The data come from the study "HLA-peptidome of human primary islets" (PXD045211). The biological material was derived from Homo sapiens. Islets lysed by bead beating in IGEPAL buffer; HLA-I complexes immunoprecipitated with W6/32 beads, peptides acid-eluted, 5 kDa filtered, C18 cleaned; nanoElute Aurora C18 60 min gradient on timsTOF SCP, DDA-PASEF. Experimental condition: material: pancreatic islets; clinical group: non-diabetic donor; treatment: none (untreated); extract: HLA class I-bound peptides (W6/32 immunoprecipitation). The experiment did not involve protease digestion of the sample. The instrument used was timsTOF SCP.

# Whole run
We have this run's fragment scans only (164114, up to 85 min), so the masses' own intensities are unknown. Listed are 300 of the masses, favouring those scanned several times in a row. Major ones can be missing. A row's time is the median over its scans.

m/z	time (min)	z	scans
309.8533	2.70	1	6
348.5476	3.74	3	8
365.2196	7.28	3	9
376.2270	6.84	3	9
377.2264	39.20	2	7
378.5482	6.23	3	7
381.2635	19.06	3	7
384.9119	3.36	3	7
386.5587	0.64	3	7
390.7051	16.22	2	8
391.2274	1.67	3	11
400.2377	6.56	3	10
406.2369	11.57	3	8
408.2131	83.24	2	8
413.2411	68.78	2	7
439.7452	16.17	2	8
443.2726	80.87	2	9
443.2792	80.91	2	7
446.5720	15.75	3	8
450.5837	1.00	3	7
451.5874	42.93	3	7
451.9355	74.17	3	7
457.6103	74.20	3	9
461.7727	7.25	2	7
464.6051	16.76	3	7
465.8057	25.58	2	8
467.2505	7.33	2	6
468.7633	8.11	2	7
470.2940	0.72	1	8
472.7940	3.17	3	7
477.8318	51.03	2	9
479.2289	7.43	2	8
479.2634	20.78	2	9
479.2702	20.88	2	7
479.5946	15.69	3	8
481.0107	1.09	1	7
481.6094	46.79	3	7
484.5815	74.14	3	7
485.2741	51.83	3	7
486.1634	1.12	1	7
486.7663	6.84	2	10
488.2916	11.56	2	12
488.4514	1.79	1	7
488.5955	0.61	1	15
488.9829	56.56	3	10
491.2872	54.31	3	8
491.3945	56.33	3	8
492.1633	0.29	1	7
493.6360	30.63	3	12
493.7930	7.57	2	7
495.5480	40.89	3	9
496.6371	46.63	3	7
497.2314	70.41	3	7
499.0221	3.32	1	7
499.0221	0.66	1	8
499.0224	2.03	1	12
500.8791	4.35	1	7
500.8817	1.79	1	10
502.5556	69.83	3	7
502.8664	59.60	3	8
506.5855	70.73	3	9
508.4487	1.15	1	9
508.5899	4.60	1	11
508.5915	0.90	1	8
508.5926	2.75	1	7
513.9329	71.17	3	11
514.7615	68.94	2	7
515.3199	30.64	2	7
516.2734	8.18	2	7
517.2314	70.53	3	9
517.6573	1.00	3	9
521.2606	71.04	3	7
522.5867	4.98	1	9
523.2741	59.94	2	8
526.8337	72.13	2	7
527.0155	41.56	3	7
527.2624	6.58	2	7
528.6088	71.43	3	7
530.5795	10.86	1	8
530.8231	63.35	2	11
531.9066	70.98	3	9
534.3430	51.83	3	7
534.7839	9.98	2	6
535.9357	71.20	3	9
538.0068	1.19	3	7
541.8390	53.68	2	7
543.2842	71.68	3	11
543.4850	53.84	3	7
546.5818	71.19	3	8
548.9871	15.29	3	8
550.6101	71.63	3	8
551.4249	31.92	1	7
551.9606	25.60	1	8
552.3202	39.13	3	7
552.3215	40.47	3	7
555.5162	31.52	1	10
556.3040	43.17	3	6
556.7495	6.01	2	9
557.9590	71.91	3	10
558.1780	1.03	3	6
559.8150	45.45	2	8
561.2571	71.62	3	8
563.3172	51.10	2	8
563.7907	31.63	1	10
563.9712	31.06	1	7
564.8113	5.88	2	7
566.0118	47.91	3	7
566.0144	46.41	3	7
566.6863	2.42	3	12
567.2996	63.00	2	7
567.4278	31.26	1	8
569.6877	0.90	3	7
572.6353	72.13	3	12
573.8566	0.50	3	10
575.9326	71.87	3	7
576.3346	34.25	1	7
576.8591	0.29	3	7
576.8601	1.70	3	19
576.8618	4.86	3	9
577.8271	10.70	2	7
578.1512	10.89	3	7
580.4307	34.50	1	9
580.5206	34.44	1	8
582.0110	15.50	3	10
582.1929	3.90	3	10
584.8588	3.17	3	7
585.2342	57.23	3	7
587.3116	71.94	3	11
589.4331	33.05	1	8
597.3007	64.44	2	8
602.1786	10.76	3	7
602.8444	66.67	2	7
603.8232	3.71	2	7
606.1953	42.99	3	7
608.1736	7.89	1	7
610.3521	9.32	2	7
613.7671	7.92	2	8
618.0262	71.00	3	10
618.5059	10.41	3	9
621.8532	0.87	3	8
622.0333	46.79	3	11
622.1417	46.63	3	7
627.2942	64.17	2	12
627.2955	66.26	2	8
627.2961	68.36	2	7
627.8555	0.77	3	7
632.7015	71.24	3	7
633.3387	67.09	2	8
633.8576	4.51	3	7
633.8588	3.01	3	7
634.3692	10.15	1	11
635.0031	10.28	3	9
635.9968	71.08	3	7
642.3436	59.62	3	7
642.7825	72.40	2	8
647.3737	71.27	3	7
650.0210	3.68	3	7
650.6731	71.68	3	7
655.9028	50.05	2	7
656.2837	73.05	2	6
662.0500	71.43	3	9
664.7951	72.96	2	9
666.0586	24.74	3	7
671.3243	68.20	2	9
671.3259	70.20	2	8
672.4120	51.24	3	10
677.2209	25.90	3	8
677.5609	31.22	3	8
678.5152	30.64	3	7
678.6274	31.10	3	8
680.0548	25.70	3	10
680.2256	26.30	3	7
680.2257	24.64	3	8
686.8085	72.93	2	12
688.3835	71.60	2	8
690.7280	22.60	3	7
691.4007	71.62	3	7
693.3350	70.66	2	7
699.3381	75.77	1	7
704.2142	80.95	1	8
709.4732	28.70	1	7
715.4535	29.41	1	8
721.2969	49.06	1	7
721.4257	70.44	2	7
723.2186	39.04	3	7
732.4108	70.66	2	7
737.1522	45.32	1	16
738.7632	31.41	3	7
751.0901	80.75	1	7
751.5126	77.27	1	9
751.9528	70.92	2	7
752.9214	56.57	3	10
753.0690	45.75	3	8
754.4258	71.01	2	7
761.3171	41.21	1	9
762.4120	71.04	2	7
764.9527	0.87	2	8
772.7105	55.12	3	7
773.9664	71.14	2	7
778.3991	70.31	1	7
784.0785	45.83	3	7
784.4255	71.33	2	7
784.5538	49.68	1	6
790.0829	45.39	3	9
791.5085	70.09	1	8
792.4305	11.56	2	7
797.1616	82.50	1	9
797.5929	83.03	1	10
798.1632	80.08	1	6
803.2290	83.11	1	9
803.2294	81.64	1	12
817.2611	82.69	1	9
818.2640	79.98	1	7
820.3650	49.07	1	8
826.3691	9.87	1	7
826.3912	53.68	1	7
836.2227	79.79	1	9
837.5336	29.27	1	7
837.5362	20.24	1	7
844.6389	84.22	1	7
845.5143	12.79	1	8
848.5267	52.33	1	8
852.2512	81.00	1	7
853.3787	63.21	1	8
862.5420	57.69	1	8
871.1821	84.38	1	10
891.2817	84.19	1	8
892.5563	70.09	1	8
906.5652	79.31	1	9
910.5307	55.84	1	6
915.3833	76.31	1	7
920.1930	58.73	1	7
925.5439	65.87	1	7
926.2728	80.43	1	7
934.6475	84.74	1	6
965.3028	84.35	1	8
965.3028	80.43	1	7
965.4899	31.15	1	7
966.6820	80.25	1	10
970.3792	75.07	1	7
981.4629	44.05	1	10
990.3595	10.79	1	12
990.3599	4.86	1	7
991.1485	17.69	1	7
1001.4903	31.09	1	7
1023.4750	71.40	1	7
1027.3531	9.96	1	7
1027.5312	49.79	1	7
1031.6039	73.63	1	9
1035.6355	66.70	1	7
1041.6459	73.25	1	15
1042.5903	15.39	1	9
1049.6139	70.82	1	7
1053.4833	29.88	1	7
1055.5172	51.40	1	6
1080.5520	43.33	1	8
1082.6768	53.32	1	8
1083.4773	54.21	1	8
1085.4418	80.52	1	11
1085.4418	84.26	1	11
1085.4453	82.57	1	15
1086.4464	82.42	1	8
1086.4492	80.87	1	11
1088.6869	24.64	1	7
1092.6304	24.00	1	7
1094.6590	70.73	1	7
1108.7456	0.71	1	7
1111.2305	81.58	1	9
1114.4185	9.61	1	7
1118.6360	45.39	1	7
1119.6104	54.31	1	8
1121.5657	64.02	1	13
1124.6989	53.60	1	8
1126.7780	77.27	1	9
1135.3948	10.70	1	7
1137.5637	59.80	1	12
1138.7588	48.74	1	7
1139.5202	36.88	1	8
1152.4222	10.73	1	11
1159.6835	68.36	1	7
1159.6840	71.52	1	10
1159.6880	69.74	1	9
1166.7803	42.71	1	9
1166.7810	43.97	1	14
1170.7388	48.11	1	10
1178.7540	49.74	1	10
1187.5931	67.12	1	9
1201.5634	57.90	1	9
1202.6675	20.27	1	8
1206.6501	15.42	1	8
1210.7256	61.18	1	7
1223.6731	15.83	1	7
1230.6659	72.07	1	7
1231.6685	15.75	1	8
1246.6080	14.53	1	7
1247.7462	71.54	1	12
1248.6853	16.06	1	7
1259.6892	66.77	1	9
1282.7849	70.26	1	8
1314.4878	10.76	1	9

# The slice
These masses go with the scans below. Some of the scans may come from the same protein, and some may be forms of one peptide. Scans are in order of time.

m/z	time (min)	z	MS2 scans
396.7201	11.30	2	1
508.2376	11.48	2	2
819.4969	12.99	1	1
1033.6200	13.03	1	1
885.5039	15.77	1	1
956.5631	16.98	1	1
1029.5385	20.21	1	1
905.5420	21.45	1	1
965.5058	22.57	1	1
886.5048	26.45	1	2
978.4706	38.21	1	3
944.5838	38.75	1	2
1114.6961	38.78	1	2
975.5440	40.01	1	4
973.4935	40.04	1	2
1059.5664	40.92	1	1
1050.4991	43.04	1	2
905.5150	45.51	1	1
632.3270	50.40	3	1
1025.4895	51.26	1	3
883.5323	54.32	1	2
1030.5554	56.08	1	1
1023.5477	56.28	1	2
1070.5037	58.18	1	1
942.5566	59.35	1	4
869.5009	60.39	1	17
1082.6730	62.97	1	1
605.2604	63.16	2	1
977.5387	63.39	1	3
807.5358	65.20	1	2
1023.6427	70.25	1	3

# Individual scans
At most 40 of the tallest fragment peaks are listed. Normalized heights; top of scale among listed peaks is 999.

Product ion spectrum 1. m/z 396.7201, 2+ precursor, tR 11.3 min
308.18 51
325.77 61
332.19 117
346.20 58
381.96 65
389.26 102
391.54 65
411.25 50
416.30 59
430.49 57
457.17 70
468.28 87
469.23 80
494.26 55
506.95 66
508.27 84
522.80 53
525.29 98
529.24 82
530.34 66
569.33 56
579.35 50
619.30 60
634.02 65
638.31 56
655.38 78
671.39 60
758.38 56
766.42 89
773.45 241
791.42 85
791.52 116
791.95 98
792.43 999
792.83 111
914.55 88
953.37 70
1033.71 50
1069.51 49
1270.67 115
Peptide call: no peptide assigned

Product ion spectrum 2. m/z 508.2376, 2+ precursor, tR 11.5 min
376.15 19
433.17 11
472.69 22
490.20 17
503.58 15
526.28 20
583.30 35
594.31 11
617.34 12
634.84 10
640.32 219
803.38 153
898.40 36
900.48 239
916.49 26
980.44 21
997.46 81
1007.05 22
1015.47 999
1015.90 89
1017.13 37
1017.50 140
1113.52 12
Peptide call: DPYGGHRDV
How sure: 99%
Protein: Mediator of RNA polymerase II transcription subunit 13-like (MED13L, Q71F56)
Peaks accounted for: 526.28 y4, 583.30 y5, 640.32 y6, 803.38 y7, 376.15 b3, 433.17 b4, 490.20 b5, 898.40 b8, 1015.47 prec

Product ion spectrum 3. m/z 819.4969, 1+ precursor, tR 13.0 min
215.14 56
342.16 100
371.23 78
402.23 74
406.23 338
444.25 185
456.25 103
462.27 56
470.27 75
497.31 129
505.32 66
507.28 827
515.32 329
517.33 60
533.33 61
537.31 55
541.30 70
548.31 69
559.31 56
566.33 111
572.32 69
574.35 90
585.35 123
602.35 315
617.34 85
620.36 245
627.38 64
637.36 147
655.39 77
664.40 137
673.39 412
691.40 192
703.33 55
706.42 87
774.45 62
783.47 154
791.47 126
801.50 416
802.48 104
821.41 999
Peptide call: AKITTSAK
How sure: 99%
Protein: Mucin-20 (MUC20, Q8N307)
Peaks accounted for: 406.23 y4, 507.28 y5, 620.36 y6, 515.32 b5, 602.35 b6, 673.39 b7, 497.31 b5-H2O, 655.39 b7-H2O, 574.35 a6, 801.50 prec-H2O, 802.48 prec-NH3, 215.14 internal-IT

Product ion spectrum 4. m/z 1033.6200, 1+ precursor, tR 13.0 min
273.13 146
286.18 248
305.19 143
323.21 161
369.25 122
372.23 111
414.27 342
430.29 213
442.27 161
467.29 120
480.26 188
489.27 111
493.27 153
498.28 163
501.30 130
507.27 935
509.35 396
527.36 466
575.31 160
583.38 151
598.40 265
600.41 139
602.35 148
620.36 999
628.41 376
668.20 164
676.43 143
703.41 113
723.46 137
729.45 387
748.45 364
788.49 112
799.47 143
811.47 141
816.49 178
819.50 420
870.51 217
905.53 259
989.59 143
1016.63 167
Compared with scan 3, the neutral mass is about 214.12 Da heavier. Shared peaks include scan 3's y5 and y6. Moved by the same mass: scan 3's b5 to 729.45 (b7 here), b6 to 816.49 (b8 here).
Peptide call: TLAKITTSAK
How sure: 99%
Protein: Mucin-20 (MUC20, Q8N307)
Peaks accounted for: 305.19 y3, 507.27 y5, 620.36 y6, 748.45 y7, 819.50 y8, 286.18 b3, 414.27 b4, 527.36 b5, 628.41 b6, 729.45 b7, 816.49 b8, 489.27 y5-H2O, 602.35 y6-H2O, 509.35 b5-H2O, 799.47 b8-NH3, 870.51 b9-NH3, 600.41 a6, 788.49 a8, 1016.63 prec-NH3

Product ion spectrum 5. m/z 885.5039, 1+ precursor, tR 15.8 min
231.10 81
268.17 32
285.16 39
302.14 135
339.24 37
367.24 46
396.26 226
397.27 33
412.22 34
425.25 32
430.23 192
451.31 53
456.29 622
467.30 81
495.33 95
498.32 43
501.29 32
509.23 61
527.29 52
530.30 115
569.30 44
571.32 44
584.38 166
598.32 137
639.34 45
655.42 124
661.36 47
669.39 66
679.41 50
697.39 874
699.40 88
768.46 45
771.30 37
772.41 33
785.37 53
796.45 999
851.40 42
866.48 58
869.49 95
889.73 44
Peptide call: TEAKPAVVA
How sure: 99%
Protein: Interleukin enhancer-binding factor 3 (ILF3, Q12906)
Peaks accounted for: 456.29 y5, 584.38 y6, 655.42 y7, 231.10 b2, 302.14 b3, 430.23 b4, 527.29 b5, 598.32 b6, 697.39 b7, 796.45 b8, 412.22 b4-H2O, 669.39 a7, 768.46 a8, 268.17 internal-PAV, 367.24 internal-PAVV, 396.26 internal-KPAV

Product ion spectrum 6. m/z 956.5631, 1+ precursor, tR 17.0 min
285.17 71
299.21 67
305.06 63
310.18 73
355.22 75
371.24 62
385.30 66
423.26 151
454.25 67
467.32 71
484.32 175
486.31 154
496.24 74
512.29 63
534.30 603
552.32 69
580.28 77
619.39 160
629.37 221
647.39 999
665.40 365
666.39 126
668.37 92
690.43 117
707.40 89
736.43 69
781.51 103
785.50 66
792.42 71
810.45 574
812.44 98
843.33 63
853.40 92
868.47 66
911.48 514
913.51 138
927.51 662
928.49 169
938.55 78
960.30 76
Peptide call: YKGGKIYK
How sure: 99%
Protein: Rab GDP dissociation inhibitor beta (GDI2, P50395) (or a close relative)
Peaks accounted for: 310.18 y2, 423.26 y3, 665.40 y6, 534.30 b5, 647.39 b6, 810.45 b7, 629.37 b6-H2O, 619.39 a6, 938.55 prec-H2O, 299.21 internal-GKI, 371.24 internal-KGGK, 666.39 y6 iso1

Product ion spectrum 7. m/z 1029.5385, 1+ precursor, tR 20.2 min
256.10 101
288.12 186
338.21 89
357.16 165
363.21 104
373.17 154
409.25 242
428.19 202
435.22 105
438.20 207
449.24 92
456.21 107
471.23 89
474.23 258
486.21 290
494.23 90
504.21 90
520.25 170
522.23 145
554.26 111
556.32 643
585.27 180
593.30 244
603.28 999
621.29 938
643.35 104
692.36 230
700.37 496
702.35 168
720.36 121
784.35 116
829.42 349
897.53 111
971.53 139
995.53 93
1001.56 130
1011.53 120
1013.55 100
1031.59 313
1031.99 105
Peptide call: VTEGSFVYK
How sure: 99%
Protein: Rab GDP dissociation inhibitor beta (GDI2, P50395)
Peaks accounted for: 409.25 y3, 556.32 y4, 643.35 y5, 700.37 y6, 829.42 y7, 474.23 b5, 621.29 b6, 720.36 b7, 456.21 b5-H2O, 603.28 b6-H2O, 702.35 b7-H2O, 593.30 a6, 692.36 a7, 1011.53 prec-H2O, 288.12 internal-TEG

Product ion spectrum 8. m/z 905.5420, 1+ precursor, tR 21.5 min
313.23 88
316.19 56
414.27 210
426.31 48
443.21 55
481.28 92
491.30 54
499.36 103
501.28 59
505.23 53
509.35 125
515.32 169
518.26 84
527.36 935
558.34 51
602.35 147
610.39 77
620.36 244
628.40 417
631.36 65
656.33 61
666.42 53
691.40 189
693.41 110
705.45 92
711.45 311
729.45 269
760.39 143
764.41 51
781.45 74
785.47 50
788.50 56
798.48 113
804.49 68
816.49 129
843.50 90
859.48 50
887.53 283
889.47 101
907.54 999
Against scan 4, this peptide measures about 128.08 Da lighter. The peaks in common include that scan's b4, b5, b6, b7 and b8. Shifted by that mass: scan 4's y8 to 691.40 (y7 here).
Peptide call: TLAKITTSA
How sure: 99%
Protein: Mucin-20 (MUC20, Q8N307)
Peaks accounted for: 620.36 y6, 691.40 y7, 804.49 y8, 414.27 b4, 527.36 b5, 628.40 b6, 729.45 b7, 816.49 b8, 602.35 y6-H2O, 509.35 b5-H2O, 610.39 b6-H2O, 711.45 b7-H2O, 798.48 b8-H2O, 499.36 a5, 788.50 a8, 887.53 prec-H2O, 313.23 internal-LAK, 316.19 internal-ITT, 426.31 internal-LAKI

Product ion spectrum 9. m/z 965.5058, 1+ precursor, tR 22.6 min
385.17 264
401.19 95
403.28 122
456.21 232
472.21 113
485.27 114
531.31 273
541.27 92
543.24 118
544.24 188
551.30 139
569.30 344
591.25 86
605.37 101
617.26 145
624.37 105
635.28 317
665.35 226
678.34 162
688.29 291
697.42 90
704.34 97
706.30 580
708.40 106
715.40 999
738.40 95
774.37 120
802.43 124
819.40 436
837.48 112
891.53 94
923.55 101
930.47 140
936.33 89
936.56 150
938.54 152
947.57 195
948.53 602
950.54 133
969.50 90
Peptide call: YSPSEAALK
How sure: 95%
Protein: Mucin-20 (MUC20, Q8N307)
Peaks accounted for: 531.31 y5, 715.40 y7, 802.43 y8, 635.28 b6, 706.30 b7, 819.40 b8, 617.26 b6-H2O, 688.29 b7-H2O, 385.17 internal-PSEA, 456.21 internal-PSEAA, 569.30 internal-PSEAAL

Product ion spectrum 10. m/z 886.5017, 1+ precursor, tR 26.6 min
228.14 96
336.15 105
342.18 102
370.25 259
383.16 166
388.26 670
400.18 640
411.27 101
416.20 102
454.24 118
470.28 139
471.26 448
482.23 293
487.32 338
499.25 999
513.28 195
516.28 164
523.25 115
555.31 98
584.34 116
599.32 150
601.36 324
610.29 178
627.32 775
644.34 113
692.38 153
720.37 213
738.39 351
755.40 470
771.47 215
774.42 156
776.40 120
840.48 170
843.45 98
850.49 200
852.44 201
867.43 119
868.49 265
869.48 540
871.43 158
Peptide call: DAVNVQKI
How sure: 99%
Protein: DNA-directed RNA polymerase II subunit RPB2 (POLR2B, P30876)
Peaks accounted for: 388.26 y3, 487.32 y4, 601.36 y5, 771.47 y7, 400.18 b4, 499.25 b5, 627.32 b6, 755.40 b7, 470.28 y4-NH3, 584.34 y5-NH3, 383.16 b4-NH3, 482.23 b5-NH3, 610.29 b6-NH3, 738.39 b7-NH3, 471.26 a5, 599.32 a6, 868.49 prec-H2O, 869.48 prec-NH3, 228.14 internal-VQ, 342.18 internal-NVQ

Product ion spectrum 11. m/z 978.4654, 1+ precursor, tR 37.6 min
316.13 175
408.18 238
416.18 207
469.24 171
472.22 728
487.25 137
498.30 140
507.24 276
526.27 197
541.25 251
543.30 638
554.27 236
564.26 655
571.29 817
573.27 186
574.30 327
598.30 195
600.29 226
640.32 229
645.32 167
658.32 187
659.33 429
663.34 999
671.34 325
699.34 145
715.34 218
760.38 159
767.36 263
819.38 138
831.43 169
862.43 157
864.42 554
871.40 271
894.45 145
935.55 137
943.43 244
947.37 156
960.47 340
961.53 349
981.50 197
Peptide call: WEVGVSGSSA
How sure: 99%
Protein: Mucin-20 (MUC20, Q8N307)
Peaks accounted for: 408.18 y5, 507.24 y6, 564.26 y7, 663.34 y8, 316.13 b2, 472.22 b4, 571.29 b5, 658.32 b6, 715.34 b7, 645.32 y8-H2O, 640.32 b6-H2O, 871.40 b9-H2O, 543.30 a5

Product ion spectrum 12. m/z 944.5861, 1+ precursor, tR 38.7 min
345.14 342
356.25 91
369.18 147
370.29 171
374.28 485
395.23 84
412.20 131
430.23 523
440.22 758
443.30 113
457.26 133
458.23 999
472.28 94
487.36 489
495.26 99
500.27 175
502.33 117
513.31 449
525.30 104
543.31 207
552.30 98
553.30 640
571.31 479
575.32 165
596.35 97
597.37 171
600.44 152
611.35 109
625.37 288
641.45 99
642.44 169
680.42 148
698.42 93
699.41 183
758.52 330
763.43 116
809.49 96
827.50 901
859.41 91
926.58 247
Peptide call: ADASLLKKV
How sure: 98%
Protein: Ataxin-10 (ATXN10, Q9UBB4)
Peaks accounted for: 374.28 y3, 487.36 y4, 600.44 y5, 758.52 y7, 345.14 b4, 458.23 b5, 571.31 b6, 699.41 b7, 827.50 b8, 440.22 b5-H2O, 553.30 b6-H2O, 809.49 b8-H2O, 430.23 a5, 543.31 a6, 926.58 prec-H2O, 370.29 internal-LKK

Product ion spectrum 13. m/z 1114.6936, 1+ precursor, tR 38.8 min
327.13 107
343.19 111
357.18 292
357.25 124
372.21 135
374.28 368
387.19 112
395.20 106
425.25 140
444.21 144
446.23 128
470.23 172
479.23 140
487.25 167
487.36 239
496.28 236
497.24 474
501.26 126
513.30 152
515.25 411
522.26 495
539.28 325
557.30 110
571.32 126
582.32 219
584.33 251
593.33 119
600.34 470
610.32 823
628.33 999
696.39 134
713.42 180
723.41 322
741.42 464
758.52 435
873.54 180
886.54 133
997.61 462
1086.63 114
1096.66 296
Relative to scan 12, the neutral mass is about 170.11 Da heavier. Recurring here: scan 12's y3, y4 and y7. Shifted by that mass: scan 12's b4 to 515.25 (b6 here), b5 to 628.33 (b7 here), b6 to 741.42 (b8 here), b8 to 997.61 (b10 here).
Peptide call: GLADASLLKKV
How sure: 99%
Protein: Ataxin-10 (ATXN10, Q9UBB4)
Peaks accounted for: 374.28 y3, 487.36 y4, 758.52 y7, 873.54 y8, 357.18 b4, 515.25 b6, 628.33 b7, 741.42 b8, 997.61 b10, 497.24 b6-H2O, 610.32 b7-H2O, 723.41 b8-H2O, 487.25 a6, 600.34 a7, 713.42 a8, 387.19 internal-DASL

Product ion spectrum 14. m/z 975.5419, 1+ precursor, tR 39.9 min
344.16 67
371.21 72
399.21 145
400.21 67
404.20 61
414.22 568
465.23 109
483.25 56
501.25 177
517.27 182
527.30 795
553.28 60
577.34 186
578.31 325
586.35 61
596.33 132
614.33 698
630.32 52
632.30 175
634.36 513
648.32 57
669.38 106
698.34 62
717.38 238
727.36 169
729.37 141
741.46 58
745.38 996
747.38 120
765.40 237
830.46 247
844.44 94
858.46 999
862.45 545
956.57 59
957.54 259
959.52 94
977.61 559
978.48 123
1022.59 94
Peptide call: IPMGKSMLV
How sure: 99%
Protein: Insulin-like growth factor 2 (IGF2, P01344)
Peaks accounted for: 577.34 y5, 634.36 y6, 765.40 y7, 862.45 y8, 527.30 b5, 614.33 b6, 745.38 b7, 858.46 b8, 844.44 y8-H2O, 596.33 b6-H2O, 727.36 b7-H2O, 717.38 a7, 830.46 a8, 414.22 internal-PMGK, 501.25 internal-PMGKS, 632.30 internal-PMGKSM

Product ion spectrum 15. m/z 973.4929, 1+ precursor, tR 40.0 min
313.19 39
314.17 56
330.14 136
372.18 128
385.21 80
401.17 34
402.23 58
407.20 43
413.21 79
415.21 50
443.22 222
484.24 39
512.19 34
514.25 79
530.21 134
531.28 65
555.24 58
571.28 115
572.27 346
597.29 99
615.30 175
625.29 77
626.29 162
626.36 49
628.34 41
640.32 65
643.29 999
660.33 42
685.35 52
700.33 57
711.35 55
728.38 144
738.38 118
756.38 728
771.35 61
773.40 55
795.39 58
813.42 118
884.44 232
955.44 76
Peptide call: AEIEEALQA
How sure: 98%
Protein: Modulator of apoptosis 1 (MOAP1, Q96BY2)
Peaks accounted for: 402.23 y4, 531.28 y5, 660.33 y6, 773.40 y7, 314.17 b3, 443.22 b4, 643.29 b6, 756.38 b7, 884.44 b8, 313.19 y3-H2O, 385.21 y4-NH3, 514.25 y5-NH3, 625.29 b6-H2O, 738.38 b7-H2O, 615.30 a6, 728.38 a7, 330.14 internal-EEA, 372.18 internal-EIE

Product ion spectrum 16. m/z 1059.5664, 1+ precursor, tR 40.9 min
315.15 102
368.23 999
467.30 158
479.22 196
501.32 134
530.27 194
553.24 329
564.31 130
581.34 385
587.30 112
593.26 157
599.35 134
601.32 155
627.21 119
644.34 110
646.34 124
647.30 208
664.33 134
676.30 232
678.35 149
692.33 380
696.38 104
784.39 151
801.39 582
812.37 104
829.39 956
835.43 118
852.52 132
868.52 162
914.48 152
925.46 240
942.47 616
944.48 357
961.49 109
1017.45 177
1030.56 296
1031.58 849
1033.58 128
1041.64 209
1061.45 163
Peptide call: YLSDNVHLV
How sure: 99%
Protein: Hsp90 co-chaperone Cdc37 (CDC37, Q16543)
Peaks accounted for: 368.23 y3, 467.30 y4, 581.34 y5, 696.38 y6, 479.22 b4, 593.26 b5, 692.33 b6, 829.39 b7, 942.47 b8, 564.31 y5-NH3, 678.35 y6-H2O, 812.37 b7-NH3, 925.46 b8-NH3, 664.33 a6, 801.39 a7, 914.48 a8

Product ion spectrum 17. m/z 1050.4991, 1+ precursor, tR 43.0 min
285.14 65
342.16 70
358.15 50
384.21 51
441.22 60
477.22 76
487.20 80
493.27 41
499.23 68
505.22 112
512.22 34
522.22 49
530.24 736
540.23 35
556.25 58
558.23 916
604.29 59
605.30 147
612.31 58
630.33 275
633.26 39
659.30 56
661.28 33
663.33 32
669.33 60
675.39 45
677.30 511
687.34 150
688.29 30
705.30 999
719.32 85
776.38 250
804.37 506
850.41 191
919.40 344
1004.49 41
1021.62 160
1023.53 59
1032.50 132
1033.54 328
Peptide call: AEYGHFVDI
How sure: 99%
Protein: Transcription initiation factor TFIID subunit 2 (TAF2, Q6P1X5)
Peaks accounted for: 493.27 y4, 630.33 y5, 850.41 y7, 558.23 b5, 705.30 b6, 804.37 b7, 919.40 b8, 612.31 y5-H2O, 669.33 y6-H2O, 540.23 b5-H2O, 530.24 a5, 677.30 a6, 776.38 a7, 285.14 internal-HF, 342.16 internal-GHF, 358.15 internal-YGH, 384.21 internal-HFV, 441.22 internal-GHFV, 487.20 internal-EYGH, 499.23 internal-HFVD, 505.22 internal-YGHF

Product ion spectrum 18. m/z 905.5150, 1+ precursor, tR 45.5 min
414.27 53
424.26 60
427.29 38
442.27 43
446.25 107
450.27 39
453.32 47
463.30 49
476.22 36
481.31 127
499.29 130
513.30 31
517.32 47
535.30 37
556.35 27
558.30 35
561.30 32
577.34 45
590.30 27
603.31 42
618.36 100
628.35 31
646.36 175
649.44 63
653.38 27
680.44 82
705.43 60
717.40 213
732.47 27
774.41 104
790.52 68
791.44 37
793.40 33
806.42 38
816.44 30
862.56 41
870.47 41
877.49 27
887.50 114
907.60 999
Peptide call: AEKLGFAGL
How sure: 99%
Protein: T-complex protein 1 subunit epsilon (CCT5, P48643)
Peaks accounted for: 577.34 y6, 705.43 y7, 442.27 b4, 499.29 b5, 646.36 b6, 717.40 b7, 774.41 b8, 424.26 b4-H2O, 628.35 b6-H2O, 414.27 a4, 618.36 a6, 887.50 prec-H2O

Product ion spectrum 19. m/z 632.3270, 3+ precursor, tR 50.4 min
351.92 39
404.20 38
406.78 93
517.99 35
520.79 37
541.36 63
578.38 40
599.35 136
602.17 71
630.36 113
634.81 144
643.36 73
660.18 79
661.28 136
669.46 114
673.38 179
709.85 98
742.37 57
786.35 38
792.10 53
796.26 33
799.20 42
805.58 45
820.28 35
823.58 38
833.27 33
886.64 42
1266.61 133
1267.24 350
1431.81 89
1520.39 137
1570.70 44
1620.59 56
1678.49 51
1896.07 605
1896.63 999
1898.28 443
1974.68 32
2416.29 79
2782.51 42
Peptide call: not identified

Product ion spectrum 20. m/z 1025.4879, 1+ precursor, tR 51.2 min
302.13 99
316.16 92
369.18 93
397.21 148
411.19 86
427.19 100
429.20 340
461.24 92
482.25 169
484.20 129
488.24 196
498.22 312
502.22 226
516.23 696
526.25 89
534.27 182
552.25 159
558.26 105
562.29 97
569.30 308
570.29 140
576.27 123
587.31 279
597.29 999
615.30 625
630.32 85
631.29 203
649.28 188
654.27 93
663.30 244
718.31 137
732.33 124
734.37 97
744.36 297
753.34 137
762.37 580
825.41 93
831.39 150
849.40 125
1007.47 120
Peptide call: AELDSVFSSA
How sure: 99%
Protein: Arf-GAP domain and FG repeat-containing protein 1 (AGFG1, P52594)
Peaks accounted for: 411.19 y4, 597.29 y6, 825.41 y8, 429.20 b4, 516.23 b5, 615.30 b6, 762.37 b7, 849.40 b8, 498.22 b5-H2O, 744.36 b7-H2O, 831.39 b8-H2O, 488.24 a5, 587.31 a6, 734.37 a7, 1007.47 prec-H2O, 302.13 internal-DSV

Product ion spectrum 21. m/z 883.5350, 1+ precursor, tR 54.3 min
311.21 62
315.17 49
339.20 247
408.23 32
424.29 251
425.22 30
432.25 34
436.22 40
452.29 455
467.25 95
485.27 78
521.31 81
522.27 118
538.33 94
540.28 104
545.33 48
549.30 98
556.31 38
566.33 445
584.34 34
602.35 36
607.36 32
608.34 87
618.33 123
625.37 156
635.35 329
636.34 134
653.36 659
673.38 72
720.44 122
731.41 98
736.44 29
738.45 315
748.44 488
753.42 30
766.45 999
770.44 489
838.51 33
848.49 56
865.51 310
Peptide call: LPAGINSIV
How sure: 99%
Protein: DNA-directed RNA polymerase II subunit RPB2 (POLR2B, P30876)
Peaks accounted for: 432.25 y4, 545.33 y5, 602.35 y6, 770.44 y8, 339.20 b4, 452.29 b5, 566.33 b6, 653.36 b7, 766.45 b8, 584.34 y6-H2O, 753.42 y8-NH3, 549.30 b6-NH3, 635.35 b7-H2O, 636.34 b7-NH3, 748.44 b8-H2O, 311.21 a4, 424.29 a5, 625.37 a7, 738.45 a8, 315.17 internal-INS, 540.28 internal-PAGINS

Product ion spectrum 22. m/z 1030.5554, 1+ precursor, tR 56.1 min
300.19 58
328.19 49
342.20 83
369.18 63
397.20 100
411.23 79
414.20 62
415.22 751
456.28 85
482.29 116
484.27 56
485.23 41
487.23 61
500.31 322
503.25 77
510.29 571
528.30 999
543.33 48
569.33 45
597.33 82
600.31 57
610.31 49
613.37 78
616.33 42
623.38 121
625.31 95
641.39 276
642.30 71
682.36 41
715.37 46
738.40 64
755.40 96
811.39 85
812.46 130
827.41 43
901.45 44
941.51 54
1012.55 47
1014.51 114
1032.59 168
Peptide call: SVIDIINGEA
How sure: 99%
Protein: COP9 signalosome complex subunit 6 (COPS6, Q7L5N1)
Peaks accounted for: 503.25 y5, 616.33 y6, 300.19 b3, 415.22 b4, 528.30 b5, 641.39 b6, 812.46 b8, 941.51 b9, 485.23 y5-H2O, 827.41 y8-NH3, 510.29 b5-H2O, 623.38 b6-H2O, 738.40 b7-NH3, 500.31 a5, 1012.55 prec-H2O, 328.19 internal-VID, 342.20 internal-IDI, 414.20 internal-INGE

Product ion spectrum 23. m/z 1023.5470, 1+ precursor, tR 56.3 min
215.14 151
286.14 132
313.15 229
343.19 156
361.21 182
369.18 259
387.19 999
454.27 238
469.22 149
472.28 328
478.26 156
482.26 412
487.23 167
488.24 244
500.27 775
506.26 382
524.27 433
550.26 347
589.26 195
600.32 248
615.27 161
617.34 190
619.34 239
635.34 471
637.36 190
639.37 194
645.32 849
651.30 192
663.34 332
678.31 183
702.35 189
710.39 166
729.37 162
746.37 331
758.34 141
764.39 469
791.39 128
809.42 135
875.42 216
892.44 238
Peptide call: TLGDIYTQL
How sure: 99%
Protein: Putative RNA polymerase II subunit B1 CTD phosphatase RPAP2 (RPAP2, Q8IXW5)
Peaks accounted for: 361.21 y3, 524.27 y4, 637.36 y5, 809.42 y7, 215.14 b2, 387.19 b4, 500.27 b5, 663.34 b6, 764.39 b7, 892.44 b8, 506.26 y4-H2O, 619.34 y5-H2O, 791.39 y7-H2O, 369.18 b4-H2O, 482.26 b5-H2O, 645.32 b6-H2O, 746.37 b7-H2O, 875.42 b8-NH3, 472.28 a5, 635.34 a6, 286.14 internal-LGD

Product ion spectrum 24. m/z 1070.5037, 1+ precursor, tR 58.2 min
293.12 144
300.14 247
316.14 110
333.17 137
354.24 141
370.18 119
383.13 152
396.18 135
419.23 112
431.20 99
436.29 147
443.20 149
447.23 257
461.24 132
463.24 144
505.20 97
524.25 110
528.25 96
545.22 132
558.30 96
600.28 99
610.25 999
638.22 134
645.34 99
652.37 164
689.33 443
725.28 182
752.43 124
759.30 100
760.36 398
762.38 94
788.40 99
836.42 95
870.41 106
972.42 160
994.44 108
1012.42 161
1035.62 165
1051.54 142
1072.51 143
Peptide call: FVVDPMAEY
How sure: 95%
Protein: Receptor-type tyrosine-protein phosphatase F (PTPRF, P10586) (or a close relative)
Peaks accounted for: 610.25 y5, 725.28 y6, 461.24 b4, 558.30 b5, 689.33 b6, 760.36 b7, 300.14 internal-PMA

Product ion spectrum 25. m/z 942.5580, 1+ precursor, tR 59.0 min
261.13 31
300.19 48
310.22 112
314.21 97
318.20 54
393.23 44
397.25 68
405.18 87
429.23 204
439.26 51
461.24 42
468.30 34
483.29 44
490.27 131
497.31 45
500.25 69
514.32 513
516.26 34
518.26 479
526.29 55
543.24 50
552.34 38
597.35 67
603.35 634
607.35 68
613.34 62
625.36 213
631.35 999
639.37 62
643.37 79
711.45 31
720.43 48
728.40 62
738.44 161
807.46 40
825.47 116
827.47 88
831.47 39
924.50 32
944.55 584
Peptide call: SVLEPVISV
How sure: 99%
Protein: Ras GTPase-activating protein nGAP (RASAL2, Q9UJF2)
Peaks accounted for: 318.20 y3, 514.32 y5, 643.37 y6, 300.19 b3, 429.23 b4, 526.29 b5, 625.36 b6, 738.44 b7, 825.47 b8, 607.35 b6-H2O, 720.43 b7-H2O, 807.46 b8-H2O, 310.22 internal-PVI, 397.25 internal-PVIS, 439.26 internal-VLEP

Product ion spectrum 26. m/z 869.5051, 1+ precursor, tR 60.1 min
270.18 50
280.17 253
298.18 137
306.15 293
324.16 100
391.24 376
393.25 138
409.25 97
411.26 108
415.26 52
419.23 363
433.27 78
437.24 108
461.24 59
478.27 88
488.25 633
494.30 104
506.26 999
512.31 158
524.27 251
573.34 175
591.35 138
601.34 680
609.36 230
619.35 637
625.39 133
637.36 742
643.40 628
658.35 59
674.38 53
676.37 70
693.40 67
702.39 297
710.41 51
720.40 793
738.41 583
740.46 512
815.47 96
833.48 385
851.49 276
Peptide call: EPPLSLTI
How sure: 99%
Protein: Interleukin enhancer-binding factor 3 (ILF3, Q12906)
Peaks accounted for: 433.27 y4, 643.40 y6, 740.46 y7, 324.16 b3, 437.24 b4, 524.27 b5, 637.36 b6, 738.41 b7, 415.26 y4-H2O, 625.39 y6-H2O, 419.23 b4-H2O, 506.26 b5-H2O, 619.35 b6-H2O, 720.40 b7-H2O, 409.25 a4, 609.36 a6, 710.41 a7, 851.49 prec-H2O, 280.17 internal-PLS-H2O, 298.18 internal-PLS, 411.26 internal-PLSL, 512.31 internal-PLSLT

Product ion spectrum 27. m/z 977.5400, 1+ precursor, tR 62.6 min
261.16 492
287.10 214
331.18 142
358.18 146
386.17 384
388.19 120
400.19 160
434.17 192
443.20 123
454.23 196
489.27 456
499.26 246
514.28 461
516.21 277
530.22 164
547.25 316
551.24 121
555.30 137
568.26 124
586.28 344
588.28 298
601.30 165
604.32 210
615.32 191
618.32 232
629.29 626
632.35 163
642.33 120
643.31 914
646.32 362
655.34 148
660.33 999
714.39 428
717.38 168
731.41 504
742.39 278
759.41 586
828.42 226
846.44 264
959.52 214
Peptide call: FLIDNGVSL
How sure: 99%
Protein: Probable RNA-binding protein 19 (RBM19, Q9Y4C8)
Peaks accounted for: 604.32 y6, 717.38 y7, 261.16 b2, 489.27 b4, 660.33 b6, 759.41 b7, 846.44 b8, 586.28 b5-NH3, 642.33 b6-H2O, 643.31 b6-NH3, 742.39 b7-NH3, 828.42 b8-H2O, 632.35 a6, 731.41 a7, 959.52 prec-H2O, 287.10 internal-DNG, 358.18 internal-NGVS, 386.17 internal-DNGV, 400.19 internal-IDNG

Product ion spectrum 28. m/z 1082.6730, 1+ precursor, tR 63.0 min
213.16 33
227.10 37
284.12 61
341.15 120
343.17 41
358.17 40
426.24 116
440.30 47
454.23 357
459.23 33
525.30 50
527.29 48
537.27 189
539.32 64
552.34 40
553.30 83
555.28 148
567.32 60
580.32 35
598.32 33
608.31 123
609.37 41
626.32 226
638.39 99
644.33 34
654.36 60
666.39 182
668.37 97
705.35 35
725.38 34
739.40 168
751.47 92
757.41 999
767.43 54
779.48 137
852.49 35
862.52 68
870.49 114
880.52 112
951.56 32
Peptide call: VLLPEGGITAI
How sure: 90%
Protein: Probable RNA-binding protein 19 (RBM19, Q9Y4C8)
Peaks accounted for: 757.41 y8, 870.49 y9, 213.16 b2, 552.34 b5, 609.37 b6, 666.39 b7, 779.48 b8, 880.52 b9, 951.56 b10, 739.40 y8-H2O, 852.49 y9-H2O, 862.52 b9-H2O, 638.39 a7, 751.47 a8, 227.10 internal-PE, 284.12 internal-PEG, 341.15 internal-PEGG, 454.23 internal-PEGGI, 555.28 internal-PEGGIT

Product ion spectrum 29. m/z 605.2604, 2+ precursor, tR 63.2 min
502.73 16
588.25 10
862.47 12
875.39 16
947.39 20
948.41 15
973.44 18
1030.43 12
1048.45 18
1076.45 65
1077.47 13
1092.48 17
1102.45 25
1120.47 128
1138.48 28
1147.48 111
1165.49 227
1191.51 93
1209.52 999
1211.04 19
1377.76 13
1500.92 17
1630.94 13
Peptide call: unassigned

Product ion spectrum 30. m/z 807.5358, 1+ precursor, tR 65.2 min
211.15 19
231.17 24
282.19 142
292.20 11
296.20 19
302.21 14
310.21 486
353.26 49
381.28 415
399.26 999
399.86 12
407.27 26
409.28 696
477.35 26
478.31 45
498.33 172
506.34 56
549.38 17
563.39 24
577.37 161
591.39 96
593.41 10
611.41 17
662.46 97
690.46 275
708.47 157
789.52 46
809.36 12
Peptide call: VPLVPALV
How sure: 99%
Protein: Receptor-type tyrosine-protein phosphatase F (PTPRF, P10586)
Peaks accounted for: 231.17 y2, 302.21 y3, 399.26 y4, 498.33 y5, 611.41 y6, 708.47 y7, 310.21 b3, 409.28 b4, 506.34 b5, 577.37 b6, 690.46 b7, 381.28 a4, 549.38 a6, 662.46 a7, 211.15 internal-PL, 282.19 internal-PAL, 407.27 internal-PLVP, 478.31 internal-PLVPA, 591.39 internal-PLVPAL

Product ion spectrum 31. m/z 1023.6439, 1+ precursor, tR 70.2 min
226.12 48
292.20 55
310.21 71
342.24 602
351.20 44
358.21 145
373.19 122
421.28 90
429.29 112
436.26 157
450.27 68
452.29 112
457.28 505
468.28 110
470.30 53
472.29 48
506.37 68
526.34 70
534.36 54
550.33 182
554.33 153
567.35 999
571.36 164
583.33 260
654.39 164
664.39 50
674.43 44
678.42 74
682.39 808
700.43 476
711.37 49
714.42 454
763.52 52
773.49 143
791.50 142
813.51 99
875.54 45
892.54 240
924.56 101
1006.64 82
Peptide call: VPIFPQPLI
How sure: 99%
Protein: Fas-activated serine/threonine kinase (FASTK, Q14296)
Peaks accounted for: 342.24 y3, 470.30 y4, 567.35 y5, 714.42 y6, 924.56 y8, 310.21 b3, 457.28 b4, 554.33 b5, 682.39 b6, 892.54 b8, 452.29 y4-H2O, 550.33 y5-NH3, 664.39 b6-H2O, 429.29 a4, 526.34 a5, 654.39 a6, 226.12 internal-PQ, 358.21 internal-PIF, 373.19 internal-FPQ, 436.26 internal-PQPL, 583.33 internal-PIFPQ
Apparently also in the isolation window: IPLPLGTVTI, 1+, precursor 1023.66. Ions: 421.28 b4, 534.36 b5, 700.43 y7, 791.50 b8, 813.51 y8

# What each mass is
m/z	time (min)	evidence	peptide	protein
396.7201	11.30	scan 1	unknown	-
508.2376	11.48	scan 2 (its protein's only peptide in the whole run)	DPYGGHRDV	MED13L (rests on one peptide)
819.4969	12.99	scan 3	AKITTSAK	MUC20
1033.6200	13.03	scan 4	TLAKITTSAK	MUC20
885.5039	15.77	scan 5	TEAKPAVVA	ILF3
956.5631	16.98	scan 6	YKGGKIYK	GDI2 (or a close relative)
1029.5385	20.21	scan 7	VTEGSFVYK	GDI2
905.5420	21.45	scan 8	TLAKITTSA	MUC20
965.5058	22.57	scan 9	YSPSEAALK	MUC20
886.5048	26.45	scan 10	DAVNVQKI	POLR2B
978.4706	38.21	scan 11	WEVGVSGSSA	MUC20
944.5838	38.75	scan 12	ADASLLKKV	ATXN10
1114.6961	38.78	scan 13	GLADASLLKKV	ATXN10
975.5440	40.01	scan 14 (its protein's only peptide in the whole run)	IPMGKSMLV	IGF2 (rests on one peptide)
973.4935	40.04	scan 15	AEIEEALQA	MOAP1
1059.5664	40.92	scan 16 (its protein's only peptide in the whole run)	YLSDNVHLV	CDC37 (rests on one peptide)
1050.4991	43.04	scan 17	AEYGHFVDI	TAF2
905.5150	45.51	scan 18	AEKLGFAGL	CCT5
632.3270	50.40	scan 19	unknown	-
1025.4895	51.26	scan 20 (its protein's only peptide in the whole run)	AELDSVFSSA	AGFG1 (rests on one peptide)
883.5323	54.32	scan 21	LPAGINSIV	POLR2B
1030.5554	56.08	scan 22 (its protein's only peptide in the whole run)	SVIDIINGEA	COPS6 (rests on one peptide)
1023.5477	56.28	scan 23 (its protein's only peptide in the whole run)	TLGDIYTQL	RPAP2 (rests on one peptide)
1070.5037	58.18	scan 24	FVVDPMAEY	PTPRF (or a close relative)
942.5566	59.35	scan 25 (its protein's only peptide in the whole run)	SVLEPVISV	RASAL2 (rests on one peptide)
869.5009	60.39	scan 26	EPPLSLTI	ILF3
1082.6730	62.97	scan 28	VLLPEGGITAI	RBM19
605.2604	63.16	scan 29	unknown	-
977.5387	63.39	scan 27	FLIDNGVSL	RBM19
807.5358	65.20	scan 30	VPLVPALV	PTPRF
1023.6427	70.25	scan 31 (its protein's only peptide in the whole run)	VPIFPQPLI	FASTK (rests on one peptide)

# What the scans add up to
- Scans 3, 4, 8, 9 and 11: 5 peptides of Mucin-20 (MUC20, Q8N307). These scans cover residues 16-25, 574-582 and 624-633 of its 709 residues.
- Scans 5 and 26: 2 peptides of Interleukin enhancer-binding factor 3 (ILF3, Q12906). These scans cover residues 162-169 and 486-494 of its 894 residues.
- Scans 6 and 7: 2 peptides of Rab GDP dissociation inhibitor beta (GDI2, P50395). These scans cover residues 104-118 of its 445 residues. 1 of the peptides could also come from a close relative.
- Scans 10 and 21: 2 peptides of DNA-directed RNA polymerase II subunit RPB2 (POLR2B, P30876). These scans cover residues 772-780 and 1004-1011 of its 1174 residues.
- Scans 12 and 13: 2 peptides of Ataxin-10 (ATXN10, Q9UBB4). These scans cover residues 443-453 of its 475 residues.
- Scans 24 and 30: 2 peptides of Receptor-type tyrosine-protein phosphatase F (PTPRF, P10586). These scans cover residues 12-19 and 1764-1772 of its 1907 residues. 1 of the peptides could also come from a close relative.
- Scans 27 and 28: 2 peptides of Probable RNA-binding protein 19 (RBM19, Q9Y4C8). These scans cover residues 566-574 and 616-626 of its 960 residues.